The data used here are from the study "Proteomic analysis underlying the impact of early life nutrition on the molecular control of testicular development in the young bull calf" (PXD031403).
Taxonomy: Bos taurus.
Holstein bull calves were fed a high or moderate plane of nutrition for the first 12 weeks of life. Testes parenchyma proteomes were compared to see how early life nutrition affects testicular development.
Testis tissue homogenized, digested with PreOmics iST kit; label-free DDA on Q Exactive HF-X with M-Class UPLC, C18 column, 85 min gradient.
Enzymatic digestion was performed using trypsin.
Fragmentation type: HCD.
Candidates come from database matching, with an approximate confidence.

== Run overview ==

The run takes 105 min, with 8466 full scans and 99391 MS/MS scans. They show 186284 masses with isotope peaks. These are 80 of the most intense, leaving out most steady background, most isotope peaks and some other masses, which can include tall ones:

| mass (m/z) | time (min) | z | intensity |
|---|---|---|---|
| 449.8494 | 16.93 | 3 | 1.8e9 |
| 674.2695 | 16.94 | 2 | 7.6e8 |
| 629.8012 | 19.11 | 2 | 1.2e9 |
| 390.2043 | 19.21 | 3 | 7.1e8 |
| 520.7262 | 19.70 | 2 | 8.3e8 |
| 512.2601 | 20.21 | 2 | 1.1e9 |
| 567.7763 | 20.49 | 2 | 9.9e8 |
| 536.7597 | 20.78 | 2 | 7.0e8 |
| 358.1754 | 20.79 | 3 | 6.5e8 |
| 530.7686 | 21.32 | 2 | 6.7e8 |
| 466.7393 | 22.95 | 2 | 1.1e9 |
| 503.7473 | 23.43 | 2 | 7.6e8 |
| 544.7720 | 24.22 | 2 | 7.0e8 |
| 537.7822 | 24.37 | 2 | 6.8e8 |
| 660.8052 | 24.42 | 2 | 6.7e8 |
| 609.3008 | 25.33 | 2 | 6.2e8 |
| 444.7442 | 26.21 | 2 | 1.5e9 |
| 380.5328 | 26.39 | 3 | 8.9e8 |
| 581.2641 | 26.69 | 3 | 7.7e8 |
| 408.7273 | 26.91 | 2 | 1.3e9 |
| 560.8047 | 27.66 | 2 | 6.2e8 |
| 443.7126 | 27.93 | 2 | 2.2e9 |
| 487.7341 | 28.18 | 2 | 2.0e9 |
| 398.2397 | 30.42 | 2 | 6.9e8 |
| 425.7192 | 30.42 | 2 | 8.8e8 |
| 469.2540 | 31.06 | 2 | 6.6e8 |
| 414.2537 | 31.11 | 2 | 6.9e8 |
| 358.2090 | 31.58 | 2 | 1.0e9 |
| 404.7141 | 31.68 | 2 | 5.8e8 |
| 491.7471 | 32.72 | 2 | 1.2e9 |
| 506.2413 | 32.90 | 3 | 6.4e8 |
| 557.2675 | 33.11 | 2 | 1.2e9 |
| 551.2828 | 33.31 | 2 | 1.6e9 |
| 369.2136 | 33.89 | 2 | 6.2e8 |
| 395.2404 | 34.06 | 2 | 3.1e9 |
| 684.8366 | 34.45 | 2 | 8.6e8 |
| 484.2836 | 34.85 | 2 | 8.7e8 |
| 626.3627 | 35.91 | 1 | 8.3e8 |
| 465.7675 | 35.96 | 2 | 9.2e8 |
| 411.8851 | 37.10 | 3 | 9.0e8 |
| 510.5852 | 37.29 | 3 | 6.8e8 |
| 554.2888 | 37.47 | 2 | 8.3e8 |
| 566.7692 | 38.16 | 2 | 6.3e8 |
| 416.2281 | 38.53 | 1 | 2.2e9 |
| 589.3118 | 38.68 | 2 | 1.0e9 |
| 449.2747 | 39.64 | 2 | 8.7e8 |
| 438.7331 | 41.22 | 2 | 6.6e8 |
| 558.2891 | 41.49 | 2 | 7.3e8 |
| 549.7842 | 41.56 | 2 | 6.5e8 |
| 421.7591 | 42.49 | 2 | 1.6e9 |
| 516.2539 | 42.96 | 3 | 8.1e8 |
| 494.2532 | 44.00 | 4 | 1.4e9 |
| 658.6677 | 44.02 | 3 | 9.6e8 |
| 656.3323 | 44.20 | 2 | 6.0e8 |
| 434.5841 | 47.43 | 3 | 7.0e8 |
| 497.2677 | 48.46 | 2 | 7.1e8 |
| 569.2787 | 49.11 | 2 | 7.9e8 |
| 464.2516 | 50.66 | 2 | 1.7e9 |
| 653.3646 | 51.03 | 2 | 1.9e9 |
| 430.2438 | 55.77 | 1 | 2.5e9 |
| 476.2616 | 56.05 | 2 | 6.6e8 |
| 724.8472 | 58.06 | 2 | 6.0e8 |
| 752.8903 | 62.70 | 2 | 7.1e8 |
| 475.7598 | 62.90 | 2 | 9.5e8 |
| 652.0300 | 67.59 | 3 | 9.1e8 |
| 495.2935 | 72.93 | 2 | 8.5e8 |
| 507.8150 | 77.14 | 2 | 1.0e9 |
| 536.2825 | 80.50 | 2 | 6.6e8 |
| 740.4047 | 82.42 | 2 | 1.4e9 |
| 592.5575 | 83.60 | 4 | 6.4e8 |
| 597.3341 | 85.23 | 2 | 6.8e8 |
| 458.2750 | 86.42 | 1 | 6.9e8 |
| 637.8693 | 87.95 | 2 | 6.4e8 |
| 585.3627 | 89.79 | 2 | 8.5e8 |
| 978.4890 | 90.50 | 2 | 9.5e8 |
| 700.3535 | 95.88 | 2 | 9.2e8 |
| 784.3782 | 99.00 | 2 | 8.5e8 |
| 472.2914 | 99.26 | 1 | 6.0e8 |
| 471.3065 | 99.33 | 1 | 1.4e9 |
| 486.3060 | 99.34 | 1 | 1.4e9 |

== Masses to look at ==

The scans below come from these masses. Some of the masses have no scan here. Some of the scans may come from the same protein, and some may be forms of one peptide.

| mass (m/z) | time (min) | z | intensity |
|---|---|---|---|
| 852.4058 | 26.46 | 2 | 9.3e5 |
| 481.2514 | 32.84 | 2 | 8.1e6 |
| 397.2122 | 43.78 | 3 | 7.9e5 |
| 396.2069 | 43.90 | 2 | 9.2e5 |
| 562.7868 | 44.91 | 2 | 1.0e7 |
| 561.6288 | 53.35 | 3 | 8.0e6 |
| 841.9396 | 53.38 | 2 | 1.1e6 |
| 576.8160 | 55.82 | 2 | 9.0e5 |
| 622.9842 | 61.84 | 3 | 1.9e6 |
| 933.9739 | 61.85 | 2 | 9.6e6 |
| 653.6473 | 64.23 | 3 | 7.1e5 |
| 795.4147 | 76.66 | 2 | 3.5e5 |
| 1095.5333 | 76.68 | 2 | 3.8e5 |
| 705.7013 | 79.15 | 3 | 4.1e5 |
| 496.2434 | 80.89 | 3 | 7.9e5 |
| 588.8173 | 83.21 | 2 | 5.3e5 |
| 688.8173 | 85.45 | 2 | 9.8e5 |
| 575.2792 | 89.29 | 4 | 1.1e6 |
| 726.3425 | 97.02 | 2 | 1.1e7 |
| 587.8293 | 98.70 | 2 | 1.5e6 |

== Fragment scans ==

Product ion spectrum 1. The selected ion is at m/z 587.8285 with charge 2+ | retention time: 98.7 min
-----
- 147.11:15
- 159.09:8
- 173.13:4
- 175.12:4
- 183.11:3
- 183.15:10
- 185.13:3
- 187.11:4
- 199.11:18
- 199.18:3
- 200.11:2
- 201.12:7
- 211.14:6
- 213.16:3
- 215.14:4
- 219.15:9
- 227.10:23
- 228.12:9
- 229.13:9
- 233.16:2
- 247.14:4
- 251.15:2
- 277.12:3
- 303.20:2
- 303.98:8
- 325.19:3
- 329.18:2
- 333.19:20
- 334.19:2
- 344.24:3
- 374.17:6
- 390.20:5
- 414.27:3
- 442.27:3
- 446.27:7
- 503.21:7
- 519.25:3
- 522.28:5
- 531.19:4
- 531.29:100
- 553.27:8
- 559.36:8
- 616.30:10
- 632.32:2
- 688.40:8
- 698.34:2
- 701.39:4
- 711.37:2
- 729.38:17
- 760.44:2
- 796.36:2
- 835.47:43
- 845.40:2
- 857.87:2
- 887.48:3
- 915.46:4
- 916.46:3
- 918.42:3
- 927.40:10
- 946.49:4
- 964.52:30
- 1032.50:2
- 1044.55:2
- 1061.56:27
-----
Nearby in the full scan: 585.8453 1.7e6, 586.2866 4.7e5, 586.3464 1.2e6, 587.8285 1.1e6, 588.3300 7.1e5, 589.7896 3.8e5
What each peak is: y1 at 147.11, immonium W at 159.09, a2 at 183.15, internal PE-28 at 199.11, b2 at 211.14, internal PE at 227.10, internal EF at 277.12, y2 at 333.19, internal PEF at 374.17, internal FEL at 390.20, y3 at 446.27, internal PEFE at 503.21, internal EFEL at 519.25, y8-18(2+) at 522.28, y8(2+) at 531.29, y4 at 559.36, b5 at 616.30, y5 at 688.40, a6 at 701.39, b6-18 at 711.37, b6 at 729.38, y6 at 835.47, y7 at 964.52, y8 at 1061.56
Candidate: IPEFELLWK
Conf.: high, 99%
From: Integrator complex subunit 3 (INTS3, E1BN70)

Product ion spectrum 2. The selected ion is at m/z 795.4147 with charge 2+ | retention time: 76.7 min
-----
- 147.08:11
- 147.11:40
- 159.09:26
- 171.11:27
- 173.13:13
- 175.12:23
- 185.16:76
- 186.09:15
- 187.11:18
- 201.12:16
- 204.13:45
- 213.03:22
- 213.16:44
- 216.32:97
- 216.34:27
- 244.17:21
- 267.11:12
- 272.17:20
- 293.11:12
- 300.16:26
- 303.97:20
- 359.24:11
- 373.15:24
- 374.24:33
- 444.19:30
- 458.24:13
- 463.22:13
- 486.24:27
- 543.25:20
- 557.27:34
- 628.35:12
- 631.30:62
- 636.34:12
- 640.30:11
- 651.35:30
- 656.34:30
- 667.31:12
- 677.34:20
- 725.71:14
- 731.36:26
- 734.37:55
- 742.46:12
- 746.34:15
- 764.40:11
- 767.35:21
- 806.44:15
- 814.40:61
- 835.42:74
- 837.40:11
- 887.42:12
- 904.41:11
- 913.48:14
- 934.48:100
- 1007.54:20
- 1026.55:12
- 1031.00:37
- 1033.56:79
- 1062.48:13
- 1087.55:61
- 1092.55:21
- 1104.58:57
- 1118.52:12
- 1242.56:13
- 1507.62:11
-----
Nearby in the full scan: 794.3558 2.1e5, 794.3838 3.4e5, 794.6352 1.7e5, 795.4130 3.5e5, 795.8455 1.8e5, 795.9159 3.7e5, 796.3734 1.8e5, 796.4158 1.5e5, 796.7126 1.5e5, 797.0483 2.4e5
What each peak is: y1 at 147.11, immonium W at 159.09, b2 at 171.11, internal VT-28 at 173.13, y2-17 at 187.11, internal VT at 201.12, y2 at 204.13, b3 at 300.16, internal GEW at 373.15, y4 at 374.24, internal GEWA at 444.19, a4 at 458.24, b4 at 486.24, b5 at 557.27, a6 at 628.35, b6 at 656.34, y7 at 677.34, y8 at 734.37, y9 at 835.42, b9 at 913.48, y10 at 934.48, y11 at 1033.56, y12 at 1104.58
Candidate: LGEWAVVTGSTDGIGK
Conf.: high, 99%
From: Very-long-chain 3-oxoacyl-CoA reductase (HSD17B12, F6RBM0)

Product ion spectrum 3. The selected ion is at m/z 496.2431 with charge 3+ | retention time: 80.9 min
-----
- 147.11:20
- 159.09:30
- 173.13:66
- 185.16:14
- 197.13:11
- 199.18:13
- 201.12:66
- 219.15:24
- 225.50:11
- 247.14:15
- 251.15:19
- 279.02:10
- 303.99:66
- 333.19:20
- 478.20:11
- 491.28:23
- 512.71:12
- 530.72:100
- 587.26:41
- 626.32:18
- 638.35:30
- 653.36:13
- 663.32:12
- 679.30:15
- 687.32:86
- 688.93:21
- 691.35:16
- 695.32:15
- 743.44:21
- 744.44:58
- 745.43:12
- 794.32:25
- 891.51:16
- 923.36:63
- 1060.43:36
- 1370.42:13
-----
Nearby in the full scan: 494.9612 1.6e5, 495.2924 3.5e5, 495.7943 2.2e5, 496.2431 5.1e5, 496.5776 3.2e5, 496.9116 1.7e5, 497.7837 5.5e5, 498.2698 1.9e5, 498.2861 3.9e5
What each peak is: y1 at 147.11, immonium W at 159.09, a2 at 173.13, b2 at 201.12, internal LH at 251.15, y2 at 333.19, y7(2+) at 530.72, y8(2+) at 587.26, y4 at 679.30, y10(2+) at 687.32, y5 at 794.32, y6 at 923.36, y7 at 1060.43
Candidate: ISILHEDWC[+57.0215]WK
Conf.: high, 99%
From: Uncharacterized protein (LOC515570, F1MF76)

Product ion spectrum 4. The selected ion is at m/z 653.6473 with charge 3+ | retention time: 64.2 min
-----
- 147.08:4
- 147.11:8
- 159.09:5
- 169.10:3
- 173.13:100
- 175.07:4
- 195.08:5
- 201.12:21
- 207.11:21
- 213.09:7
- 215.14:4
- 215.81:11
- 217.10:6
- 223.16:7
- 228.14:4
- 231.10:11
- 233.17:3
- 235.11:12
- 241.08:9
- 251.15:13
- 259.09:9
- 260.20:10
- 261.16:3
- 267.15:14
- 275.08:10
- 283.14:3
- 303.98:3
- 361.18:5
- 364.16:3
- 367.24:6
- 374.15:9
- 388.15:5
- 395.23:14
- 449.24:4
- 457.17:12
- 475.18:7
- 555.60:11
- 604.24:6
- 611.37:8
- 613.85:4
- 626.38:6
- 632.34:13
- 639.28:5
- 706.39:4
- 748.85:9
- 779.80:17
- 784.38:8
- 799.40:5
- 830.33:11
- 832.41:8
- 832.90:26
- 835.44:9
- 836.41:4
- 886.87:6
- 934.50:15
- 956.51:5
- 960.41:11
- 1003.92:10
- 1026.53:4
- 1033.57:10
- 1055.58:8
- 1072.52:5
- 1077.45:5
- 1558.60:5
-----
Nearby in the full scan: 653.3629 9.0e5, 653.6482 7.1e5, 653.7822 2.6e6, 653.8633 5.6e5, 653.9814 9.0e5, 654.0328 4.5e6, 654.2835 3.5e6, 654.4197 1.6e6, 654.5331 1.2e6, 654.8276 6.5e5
What each peak is: no assignments
Candidate: unassigned

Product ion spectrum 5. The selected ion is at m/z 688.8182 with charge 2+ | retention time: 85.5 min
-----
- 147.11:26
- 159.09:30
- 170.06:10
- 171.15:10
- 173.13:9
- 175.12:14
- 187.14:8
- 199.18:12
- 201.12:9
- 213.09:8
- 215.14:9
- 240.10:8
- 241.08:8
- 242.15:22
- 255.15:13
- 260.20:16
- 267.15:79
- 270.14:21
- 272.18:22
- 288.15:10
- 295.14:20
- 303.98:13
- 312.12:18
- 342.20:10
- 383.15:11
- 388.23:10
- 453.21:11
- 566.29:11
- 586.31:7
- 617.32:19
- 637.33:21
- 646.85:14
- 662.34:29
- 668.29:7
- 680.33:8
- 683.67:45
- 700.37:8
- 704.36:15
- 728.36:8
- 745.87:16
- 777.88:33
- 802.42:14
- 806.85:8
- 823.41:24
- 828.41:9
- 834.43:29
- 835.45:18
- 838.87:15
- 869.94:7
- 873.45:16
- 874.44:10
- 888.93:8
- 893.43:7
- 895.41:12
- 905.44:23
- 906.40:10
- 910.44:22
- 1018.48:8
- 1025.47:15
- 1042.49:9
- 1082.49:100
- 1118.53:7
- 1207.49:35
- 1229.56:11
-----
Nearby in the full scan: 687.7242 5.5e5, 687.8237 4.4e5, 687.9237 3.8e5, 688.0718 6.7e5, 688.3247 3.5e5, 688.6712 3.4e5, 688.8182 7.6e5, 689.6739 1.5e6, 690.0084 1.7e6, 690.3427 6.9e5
What each peak is: immonium W at 159.09, y1 at 175.12, a2 at 267.15, b2 at 295.14, y4 at 566.29, y5 at 637.33, y6 at 823.41, y7 at 910.44, y8 at 1025.47, y9 at 1082.49, y10 at 1229.56
Candidate: FFGN[+0.9840]SWAEVYR
Conf.: high, 99%
From: Aldo-keto reductase family 7 member A2 (AKR7A2, A0AAA9S338)

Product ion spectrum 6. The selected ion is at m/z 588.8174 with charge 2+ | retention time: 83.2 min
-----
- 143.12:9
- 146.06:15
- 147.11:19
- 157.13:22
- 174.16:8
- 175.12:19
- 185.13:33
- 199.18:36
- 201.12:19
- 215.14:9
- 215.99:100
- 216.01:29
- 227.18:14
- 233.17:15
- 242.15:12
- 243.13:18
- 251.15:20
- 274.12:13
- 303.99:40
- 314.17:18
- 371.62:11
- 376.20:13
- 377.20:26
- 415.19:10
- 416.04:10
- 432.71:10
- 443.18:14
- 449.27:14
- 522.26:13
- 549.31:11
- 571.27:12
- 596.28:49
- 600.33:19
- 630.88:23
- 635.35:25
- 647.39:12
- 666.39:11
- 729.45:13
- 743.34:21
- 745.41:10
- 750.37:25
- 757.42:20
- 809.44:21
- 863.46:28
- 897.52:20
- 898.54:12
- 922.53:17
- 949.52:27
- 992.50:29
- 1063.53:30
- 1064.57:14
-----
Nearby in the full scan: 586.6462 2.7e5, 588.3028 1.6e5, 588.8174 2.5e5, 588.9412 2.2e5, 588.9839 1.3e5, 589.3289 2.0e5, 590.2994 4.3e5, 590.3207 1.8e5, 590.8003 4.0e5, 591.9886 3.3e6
What each peak is: a2 at 157.13, y1 at 175.12, b2 at 185.13, b3 at 314.17, y4 at 522.26, y5 at 635.35, y6 at 750.37, y7 at 863.46, y8 at 992.50, y9 at 1063.53
Candidate: IAELDLFAER
Conf.: high, 99%
From: Spectrin alpha chain, erythrocytic 1 (SPTA1, A0A9E7V607)

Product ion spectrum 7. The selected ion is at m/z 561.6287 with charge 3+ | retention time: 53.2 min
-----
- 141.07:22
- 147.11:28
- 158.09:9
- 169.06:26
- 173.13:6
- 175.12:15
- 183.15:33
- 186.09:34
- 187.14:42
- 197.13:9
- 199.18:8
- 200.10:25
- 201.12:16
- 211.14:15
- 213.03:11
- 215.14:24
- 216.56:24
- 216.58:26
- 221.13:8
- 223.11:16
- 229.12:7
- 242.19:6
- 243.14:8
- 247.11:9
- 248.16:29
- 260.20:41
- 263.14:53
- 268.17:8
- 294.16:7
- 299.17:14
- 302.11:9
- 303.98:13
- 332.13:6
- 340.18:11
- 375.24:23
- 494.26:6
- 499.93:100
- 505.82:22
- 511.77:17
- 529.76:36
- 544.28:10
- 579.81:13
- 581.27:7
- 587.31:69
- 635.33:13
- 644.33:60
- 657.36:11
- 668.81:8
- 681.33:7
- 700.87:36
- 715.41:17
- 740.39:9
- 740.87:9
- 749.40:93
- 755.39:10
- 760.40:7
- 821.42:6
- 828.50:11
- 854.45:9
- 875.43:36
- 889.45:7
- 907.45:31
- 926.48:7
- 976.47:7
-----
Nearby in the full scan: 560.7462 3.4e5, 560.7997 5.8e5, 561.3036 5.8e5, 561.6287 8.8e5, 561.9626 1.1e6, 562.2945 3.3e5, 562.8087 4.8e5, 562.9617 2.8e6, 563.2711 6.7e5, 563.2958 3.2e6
What each peak is: a2 at 158.09, b2-17 at 169.06, y1 at 175.12, b2 at 186.09, y5(2+) at 294.16, internal PLE at 340.18, y3 at 375.24, y13(3+) at 499.93, y10(2+) at 579.81, y5 at 587.31, y11-18(2+) at 635.33, y11(2+) at 644.33, y12(2+) at 700.87, y6 at 715.41, y13-18(2+) at 740.39, y13(2+) at 749.40, y7 at 828.50
Candidate: ANPLEENSLKPDSLR
Conf.: high, 99%
From: a variant or close relative of Aldo-keto reductase family 7 member A2 (AKR7A2, A0AAA9S338)

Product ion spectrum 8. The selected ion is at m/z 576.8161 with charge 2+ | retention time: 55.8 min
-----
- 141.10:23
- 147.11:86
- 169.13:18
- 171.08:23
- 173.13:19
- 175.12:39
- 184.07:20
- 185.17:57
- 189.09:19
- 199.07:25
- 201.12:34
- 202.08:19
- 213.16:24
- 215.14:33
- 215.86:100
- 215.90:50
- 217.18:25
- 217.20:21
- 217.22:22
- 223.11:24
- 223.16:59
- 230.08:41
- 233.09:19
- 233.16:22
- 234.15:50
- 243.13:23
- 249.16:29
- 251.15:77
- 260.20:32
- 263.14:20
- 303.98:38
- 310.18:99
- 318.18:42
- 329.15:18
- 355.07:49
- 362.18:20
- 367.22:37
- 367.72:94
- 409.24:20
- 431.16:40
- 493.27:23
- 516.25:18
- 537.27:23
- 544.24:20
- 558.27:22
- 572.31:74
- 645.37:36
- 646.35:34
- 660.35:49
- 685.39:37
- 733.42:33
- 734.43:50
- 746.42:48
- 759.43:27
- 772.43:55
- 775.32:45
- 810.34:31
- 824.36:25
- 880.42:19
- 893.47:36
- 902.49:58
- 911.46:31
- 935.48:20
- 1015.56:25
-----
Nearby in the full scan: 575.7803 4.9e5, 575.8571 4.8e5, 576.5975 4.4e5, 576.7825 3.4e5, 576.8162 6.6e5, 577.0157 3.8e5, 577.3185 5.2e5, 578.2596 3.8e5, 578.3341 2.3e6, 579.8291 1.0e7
What each peak is: y1 at 147.11, a2 at 223.16, y2 at 234.15, b2 at 251.15, b3-18 at 362.18, b4 at 493.27, b5-18 at 572.31, y6 at 660.35, b7-18 at 772.43, y8 at 902.49, y9 at 1015.56
Candidate: HLELPSIESK
Conf.: high, 98%
From: Spectrin alpha chain, erythrocytic 1 (SPTA1, A0A9E7V607)

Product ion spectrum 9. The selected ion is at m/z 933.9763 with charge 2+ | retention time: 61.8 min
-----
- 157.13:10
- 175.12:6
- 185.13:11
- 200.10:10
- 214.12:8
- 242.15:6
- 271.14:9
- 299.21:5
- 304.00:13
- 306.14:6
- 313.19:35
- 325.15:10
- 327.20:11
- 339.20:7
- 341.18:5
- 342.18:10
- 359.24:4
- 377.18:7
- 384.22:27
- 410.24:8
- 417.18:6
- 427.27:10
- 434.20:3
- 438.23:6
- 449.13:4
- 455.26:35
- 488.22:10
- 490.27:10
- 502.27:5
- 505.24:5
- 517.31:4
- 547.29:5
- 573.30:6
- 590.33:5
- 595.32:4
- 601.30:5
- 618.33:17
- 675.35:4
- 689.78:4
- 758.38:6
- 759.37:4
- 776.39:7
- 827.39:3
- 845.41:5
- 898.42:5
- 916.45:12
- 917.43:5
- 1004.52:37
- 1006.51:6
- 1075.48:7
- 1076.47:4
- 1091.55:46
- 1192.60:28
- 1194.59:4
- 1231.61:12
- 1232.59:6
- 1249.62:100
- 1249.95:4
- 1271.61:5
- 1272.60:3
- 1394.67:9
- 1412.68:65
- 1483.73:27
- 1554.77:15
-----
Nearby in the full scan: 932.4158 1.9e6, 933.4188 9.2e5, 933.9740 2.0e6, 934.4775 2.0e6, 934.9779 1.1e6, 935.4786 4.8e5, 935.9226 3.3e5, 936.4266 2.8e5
What each peak is: a2 at 157.13, y1 at 175.12, b2 at 185.13, internal QA at 200.10, internal LQ at 242.15, internal QAA at 271.14, internal AAY at 306.14, b3 at 313.19, y3 at 359.24, b4 at 384.22, a5 at 427.27, internal QAAY at 434.20, b5-17 at 438.23, b5 at 455.26, y5 at 517.31, a6 at 590.33, b6-17 at 601.30, b6 at 618.33, b7 at 675.35, b8-18 at 758.38, b8-17 at 759.37, b8 at 776.39, b9-18 at 845.41, b10-18 at 916.45, b10-17 at 917.43, y10 at 1004.52, y11 at 1091.55, y12 at 1192.60, y13-18 at 1231.61, y13-17 at 1232.59, y13 at 1249.62, y14-18 at 1394.67, y14 at 1412.68, y15 at 1483.73, y16 at 1554.77
Candidate: ALQAAYGTSAPSMTSAALR
Conf.: high, 99%
From: Aldo-keto reductase family 7 member A2 (AKR7A2, A0AAA9S338)

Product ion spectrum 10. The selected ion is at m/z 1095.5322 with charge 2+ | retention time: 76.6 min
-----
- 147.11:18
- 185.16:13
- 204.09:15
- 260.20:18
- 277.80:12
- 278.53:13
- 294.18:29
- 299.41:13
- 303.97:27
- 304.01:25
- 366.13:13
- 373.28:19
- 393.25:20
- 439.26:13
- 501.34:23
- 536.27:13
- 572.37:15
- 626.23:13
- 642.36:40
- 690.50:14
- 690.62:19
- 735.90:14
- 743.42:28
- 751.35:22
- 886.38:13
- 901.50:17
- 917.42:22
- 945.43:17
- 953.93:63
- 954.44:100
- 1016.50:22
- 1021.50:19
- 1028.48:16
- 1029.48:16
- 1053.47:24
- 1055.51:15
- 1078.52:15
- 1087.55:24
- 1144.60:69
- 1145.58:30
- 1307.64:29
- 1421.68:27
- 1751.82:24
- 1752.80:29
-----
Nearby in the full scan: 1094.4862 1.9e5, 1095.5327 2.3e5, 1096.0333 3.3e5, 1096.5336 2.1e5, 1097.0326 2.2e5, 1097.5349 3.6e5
What each peak is: y1 at 147.11, y2 at 260.20, y3 at 373.28, b4 at 439.26, y5 at 501.34, b5-18 at 536.27, y6 at 572.37, b7-18 at 751.35, y9 at 901.50, y18-17(2+) at 917.42, b9-18 at 1028.48, b9-18+i at 1029.48, y11 at 1087.55, y12 at 1144.60, y13 at 1307.64, y14 at 1421.68, y17 at 1751.82
Candidate: EPIVDNTNYGADEEAAGALLK
Conf.: high, 99%
From: Spectrin alpha chain, erythrocytic 1 (SPTA1, A0A9E7V607)

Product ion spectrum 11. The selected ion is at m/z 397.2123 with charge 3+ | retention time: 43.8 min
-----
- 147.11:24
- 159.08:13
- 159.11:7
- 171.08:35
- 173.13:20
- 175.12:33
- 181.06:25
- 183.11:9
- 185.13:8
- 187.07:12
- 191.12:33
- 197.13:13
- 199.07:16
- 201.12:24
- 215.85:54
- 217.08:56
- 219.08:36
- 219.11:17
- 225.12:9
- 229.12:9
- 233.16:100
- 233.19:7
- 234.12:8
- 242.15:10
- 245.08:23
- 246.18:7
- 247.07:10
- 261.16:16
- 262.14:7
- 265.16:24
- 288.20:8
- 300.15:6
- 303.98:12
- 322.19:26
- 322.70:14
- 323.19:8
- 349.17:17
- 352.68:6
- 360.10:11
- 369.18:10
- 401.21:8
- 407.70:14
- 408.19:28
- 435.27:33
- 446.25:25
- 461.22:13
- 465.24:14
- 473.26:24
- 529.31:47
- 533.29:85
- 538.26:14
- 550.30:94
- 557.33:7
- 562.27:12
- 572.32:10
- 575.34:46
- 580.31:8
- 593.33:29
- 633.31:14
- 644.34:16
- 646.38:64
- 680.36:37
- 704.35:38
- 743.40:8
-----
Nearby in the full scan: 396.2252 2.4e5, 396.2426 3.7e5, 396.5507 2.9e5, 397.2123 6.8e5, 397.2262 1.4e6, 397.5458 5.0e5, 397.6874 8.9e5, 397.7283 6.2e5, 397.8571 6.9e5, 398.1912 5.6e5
What each peak is: y1 at 147.11, a2 at 233.16, b2 at 261.16, y4(2+) at 265.16, y8(2+) at 465.24, y4 at 529.31, y5 at 644.34, y6 at 743.40
Candidate: FLDAVDPERK
Conf.: high, 99%
From: Spectrin alpha chain, erythrocytic 1 (SPTA1, A0A9E7V607)

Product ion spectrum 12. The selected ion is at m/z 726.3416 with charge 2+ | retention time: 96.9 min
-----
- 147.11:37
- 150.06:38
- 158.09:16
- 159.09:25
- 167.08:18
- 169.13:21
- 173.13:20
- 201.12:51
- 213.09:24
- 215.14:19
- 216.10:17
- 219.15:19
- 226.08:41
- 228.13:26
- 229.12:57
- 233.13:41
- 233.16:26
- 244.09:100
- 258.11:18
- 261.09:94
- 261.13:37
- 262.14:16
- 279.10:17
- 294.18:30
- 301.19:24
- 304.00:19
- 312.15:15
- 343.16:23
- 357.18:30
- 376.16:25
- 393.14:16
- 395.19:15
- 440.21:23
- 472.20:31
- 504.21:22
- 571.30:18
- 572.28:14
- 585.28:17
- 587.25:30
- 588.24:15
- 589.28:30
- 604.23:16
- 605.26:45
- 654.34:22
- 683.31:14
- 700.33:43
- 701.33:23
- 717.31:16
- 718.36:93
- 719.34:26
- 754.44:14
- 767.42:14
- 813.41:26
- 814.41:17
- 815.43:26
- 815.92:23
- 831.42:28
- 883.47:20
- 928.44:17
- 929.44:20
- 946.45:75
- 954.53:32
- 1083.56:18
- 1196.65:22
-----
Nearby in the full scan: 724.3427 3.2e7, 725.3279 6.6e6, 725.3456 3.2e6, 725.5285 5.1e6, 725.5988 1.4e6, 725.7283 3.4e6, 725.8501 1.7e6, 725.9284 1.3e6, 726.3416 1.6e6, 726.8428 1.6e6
What each peak is: y1 at 150.06, a2 at 233.13, y2-18 at 261.09, b2 at 261.13, y2 at 279.10, b3-64 at 312.15, internal DLN at 343.16, internal LDQ at 357.18, y3 at 393.14, b4-64 at 440.21, internal DLNE at 472.20, b4 at 504.21, b5-18 at 587.25, y5-17 at 604.23, b5 at 605.26, b6-64 at 654.34, b6-18 at 700.33, y6-17 at 717.31, b7-18 at 813.41, b7-17 at 814.41, b7 at 831.42, b8-18 at 928.44, b8-17 at 929.44, b8 at 946.45
Candidate: M[+15.9949]LDQTLLDLNEM
Conf.: high, 99%
From: Tropomyosin 3 (TPM3, A0AAA9TRC9)

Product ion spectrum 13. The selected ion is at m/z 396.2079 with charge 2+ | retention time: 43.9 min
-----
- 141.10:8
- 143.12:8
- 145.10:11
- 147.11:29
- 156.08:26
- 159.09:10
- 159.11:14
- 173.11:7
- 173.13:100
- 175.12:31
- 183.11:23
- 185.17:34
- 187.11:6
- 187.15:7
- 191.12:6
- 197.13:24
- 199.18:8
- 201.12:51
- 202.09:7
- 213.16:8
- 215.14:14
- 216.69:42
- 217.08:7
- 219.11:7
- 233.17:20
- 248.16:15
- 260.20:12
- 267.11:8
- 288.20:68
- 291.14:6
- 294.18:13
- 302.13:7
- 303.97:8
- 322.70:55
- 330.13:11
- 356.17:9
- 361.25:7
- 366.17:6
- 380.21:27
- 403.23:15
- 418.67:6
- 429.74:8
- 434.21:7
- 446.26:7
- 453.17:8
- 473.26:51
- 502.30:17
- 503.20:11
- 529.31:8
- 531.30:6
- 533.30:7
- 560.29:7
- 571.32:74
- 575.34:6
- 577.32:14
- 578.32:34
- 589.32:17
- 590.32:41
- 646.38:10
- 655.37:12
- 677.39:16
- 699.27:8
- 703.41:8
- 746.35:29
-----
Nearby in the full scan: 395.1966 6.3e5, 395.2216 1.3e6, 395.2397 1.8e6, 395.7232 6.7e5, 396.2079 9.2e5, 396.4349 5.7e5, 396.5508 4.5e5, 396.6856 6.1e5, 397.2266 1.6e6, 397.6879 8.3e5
What each peak is: no assignments
Candidate: no reliable match

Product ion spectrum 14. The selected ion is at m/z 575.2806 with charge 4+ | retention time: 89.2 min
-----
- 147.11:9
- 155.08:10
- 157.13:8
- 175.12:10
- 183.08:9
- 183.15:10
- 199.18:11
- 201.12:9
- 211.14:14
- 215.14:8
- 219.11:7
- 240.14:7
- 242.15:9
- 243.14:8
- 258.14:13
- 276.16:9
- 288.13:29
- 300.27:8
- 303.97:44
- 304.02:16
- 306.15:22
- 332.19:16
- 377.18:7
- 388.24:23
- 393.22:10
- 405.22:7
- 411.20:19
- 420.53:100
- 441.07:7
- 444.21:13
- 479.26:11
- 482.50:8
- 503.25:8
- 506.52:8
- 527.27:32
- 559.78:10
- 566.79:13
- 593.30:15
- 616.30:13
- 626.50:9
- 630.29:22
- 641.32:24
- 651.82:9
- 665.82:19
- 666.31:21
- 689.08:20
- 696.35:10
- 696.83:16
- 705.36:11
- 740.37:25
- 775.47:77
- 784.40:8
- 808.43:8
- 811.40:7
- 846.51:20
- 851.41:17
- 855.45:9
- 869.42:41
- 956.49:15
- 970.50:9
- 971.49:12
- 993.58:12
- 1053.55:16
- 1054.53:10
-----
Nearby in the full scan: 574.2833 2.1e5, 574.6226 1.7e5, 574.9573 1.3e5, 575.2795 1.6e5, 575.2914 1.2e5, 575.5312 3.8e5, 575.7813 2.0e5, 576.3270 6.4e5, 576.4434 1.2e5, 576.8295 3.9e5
What each peak is: no assignments
Candidate: none found

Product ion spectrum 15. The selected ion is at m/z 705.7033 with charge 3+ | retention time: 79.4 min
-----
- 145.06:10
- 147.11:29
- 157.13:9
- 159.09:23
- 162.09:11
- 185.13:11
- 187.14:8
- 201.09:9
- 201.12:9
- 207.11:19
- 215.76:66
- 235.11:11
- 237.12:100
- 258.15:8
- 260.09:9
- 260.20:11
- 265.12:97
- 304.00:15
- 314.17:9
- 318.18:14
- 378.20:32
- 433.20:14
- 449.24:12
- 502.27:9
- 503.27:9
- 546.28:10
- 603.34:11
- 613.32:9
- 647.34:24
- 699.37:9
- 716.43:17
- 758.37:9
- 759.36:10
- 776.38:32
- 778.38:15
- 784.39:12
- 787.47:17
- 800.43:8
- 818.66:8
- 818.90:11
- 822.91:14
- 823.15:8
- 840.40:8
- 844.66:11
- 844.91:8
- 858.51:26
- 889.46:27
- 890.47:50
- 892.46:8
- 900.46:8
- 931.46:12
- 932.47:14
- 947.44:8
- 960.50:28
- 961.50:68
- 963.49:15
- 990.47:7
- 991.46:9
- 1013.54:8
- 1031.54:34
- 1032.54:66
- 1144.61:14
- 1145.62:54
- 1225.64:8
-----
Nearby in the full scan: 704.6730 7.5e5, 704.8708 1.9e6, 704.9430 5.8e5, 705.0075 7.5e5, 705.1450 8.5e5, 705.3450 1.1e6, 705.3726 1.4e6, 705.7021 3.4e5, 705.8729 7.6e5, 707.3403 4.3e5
What each peak is: y1 at 147.11, b2 at 201.09, y2-17 at 258.15, b3 at 314.17, y5 at 603.34, y6 at 716.43, b8 at 784.39, y7 at 787.47, y8 at 858.51, y18-18(2+) at 892.46
Candidate: EALVAQGDSGDTLAAIQSLQK
Conf.: fairly high, 90%
From: Spectrin alpha chain, erythrocytic 1 (SPTA1, A0A9E7V607)

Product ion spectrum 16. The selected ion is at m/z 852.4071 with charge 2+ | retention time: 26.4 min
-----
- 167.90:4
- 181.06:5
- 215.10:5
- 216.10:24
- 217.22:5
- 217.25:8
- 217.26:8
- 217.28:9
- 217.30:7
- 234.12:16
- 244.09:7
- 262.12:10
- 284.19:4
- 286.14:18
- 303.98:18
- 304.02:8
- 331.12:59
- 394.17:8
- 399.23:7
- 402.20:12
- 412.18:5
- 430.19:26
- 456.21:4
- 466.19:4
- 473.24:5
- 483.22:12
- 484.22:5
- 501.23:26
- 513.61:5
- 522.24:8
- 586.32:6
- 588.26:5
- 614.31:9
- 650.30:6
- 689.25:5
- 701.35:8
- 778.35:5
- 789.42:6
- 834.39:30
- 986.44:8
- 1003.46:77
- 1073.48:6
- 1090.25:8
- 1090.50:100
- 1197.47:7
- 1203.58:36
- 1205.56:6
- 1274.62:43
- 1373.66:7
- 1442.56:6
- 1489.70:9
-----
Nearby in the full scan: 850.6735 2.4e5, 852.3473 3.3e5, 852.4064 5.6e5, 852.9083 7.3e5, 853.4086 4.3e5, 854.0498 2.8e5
What each peak is: internal DV at 215.10, b2 at 216.10, internal QD at 244.09, internal DVA at 286.14, b3 at 331.12, y3 at 394.17, internal DVAI at 399.23, a4 at 402.20, b4-18 at 412.18, b4 at 430.19, b5-18 at 483.22, b5 at 501.23, y4 at 522.24, b6 at 614.31, y5 at 650.30, b7 at 701.35, y6 at 778.35, y8-17 at 986.44, y8 at 1003.46, y9 at 1090.50, y10 at 1203.58, y11 at 1274.62
Candidate: SQDVAISPQQQQC[+57.0215]SK
Conf.: high, 99%
From: Enhancer of mRNA-decapping protein 3 (EDC3, E1BEA2)

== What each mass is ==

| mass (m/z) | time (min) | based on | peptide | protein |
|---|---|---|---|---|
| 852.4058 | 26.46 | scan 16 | SQDVAISPQQQQC[+57.0215]SK | EDC3 |
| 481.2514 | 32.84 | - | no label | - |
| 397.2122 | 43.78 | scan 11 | FLDAVDPERK | SPTA1 |
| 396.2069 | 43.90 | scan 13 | no label | - |
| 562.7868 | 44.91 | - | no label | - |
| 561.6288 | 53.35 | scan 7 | ANPLEENSLKPDSLR | a variant or close relative of AKR7A2 |
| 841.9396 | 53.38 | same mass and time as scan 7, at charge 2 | ANPLEENSLKPDSLR | a variant or close relative of AKR7A2 |
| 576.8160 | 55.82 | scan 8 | HLELPSIESK | SPTA1 |
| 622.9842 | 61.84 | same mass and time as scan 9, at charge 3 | ALQAAYGTSAPSMTSAALR | AKR7A2 |
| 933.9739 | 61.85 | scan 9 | ALQAAYGTSAPSMTSAALR | AKR7A2 |
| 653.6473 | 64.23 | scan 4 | no label | - |
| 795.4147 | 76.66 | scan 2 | LGEWAVVTGSTDGIGK | HSD17B12 |
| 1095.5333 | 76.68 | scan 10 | EPIVDNTNYGADEEAAGALLK | SPTA1 |
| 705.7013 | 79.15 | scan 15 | EALVAQGDSGDTLAAIQSLQK | SPTA1 |
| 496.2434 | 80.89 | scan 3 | ISILHEDWC[+57.0215]WK | Uncharacterized protein (F1MF76) |
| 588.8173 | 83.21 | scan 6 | IAELDLFAER | SPTA1 |
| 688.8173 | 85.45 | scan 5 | FFGN[+0.9840]SWAEVYR | AKR7A2 |
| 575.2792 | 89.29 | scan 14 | no label | - |
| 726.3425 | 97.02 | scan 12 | M[+15.9949]LDQTLLDLNEM | TPM3 |
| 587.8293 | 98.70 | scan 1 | IPEFELLWK | INTS3 |

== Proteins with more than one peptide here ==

- Scans 5, 7 and 9: 3 peptides of Aldo-keto reductase family 7 member A2 (AKR7A2, A0AAA9S338) or of its close relatives.
- Scans 6, 8, 10, 11 and 15: 5 peptides of Spectrin alpha chain, erythrocytic 1 (SPTA1, A0A9E7V607). These scans cover residues 220-229, 910-930, 1441-1450, 1830-1850 and 2311-2320 of its 2408 residues.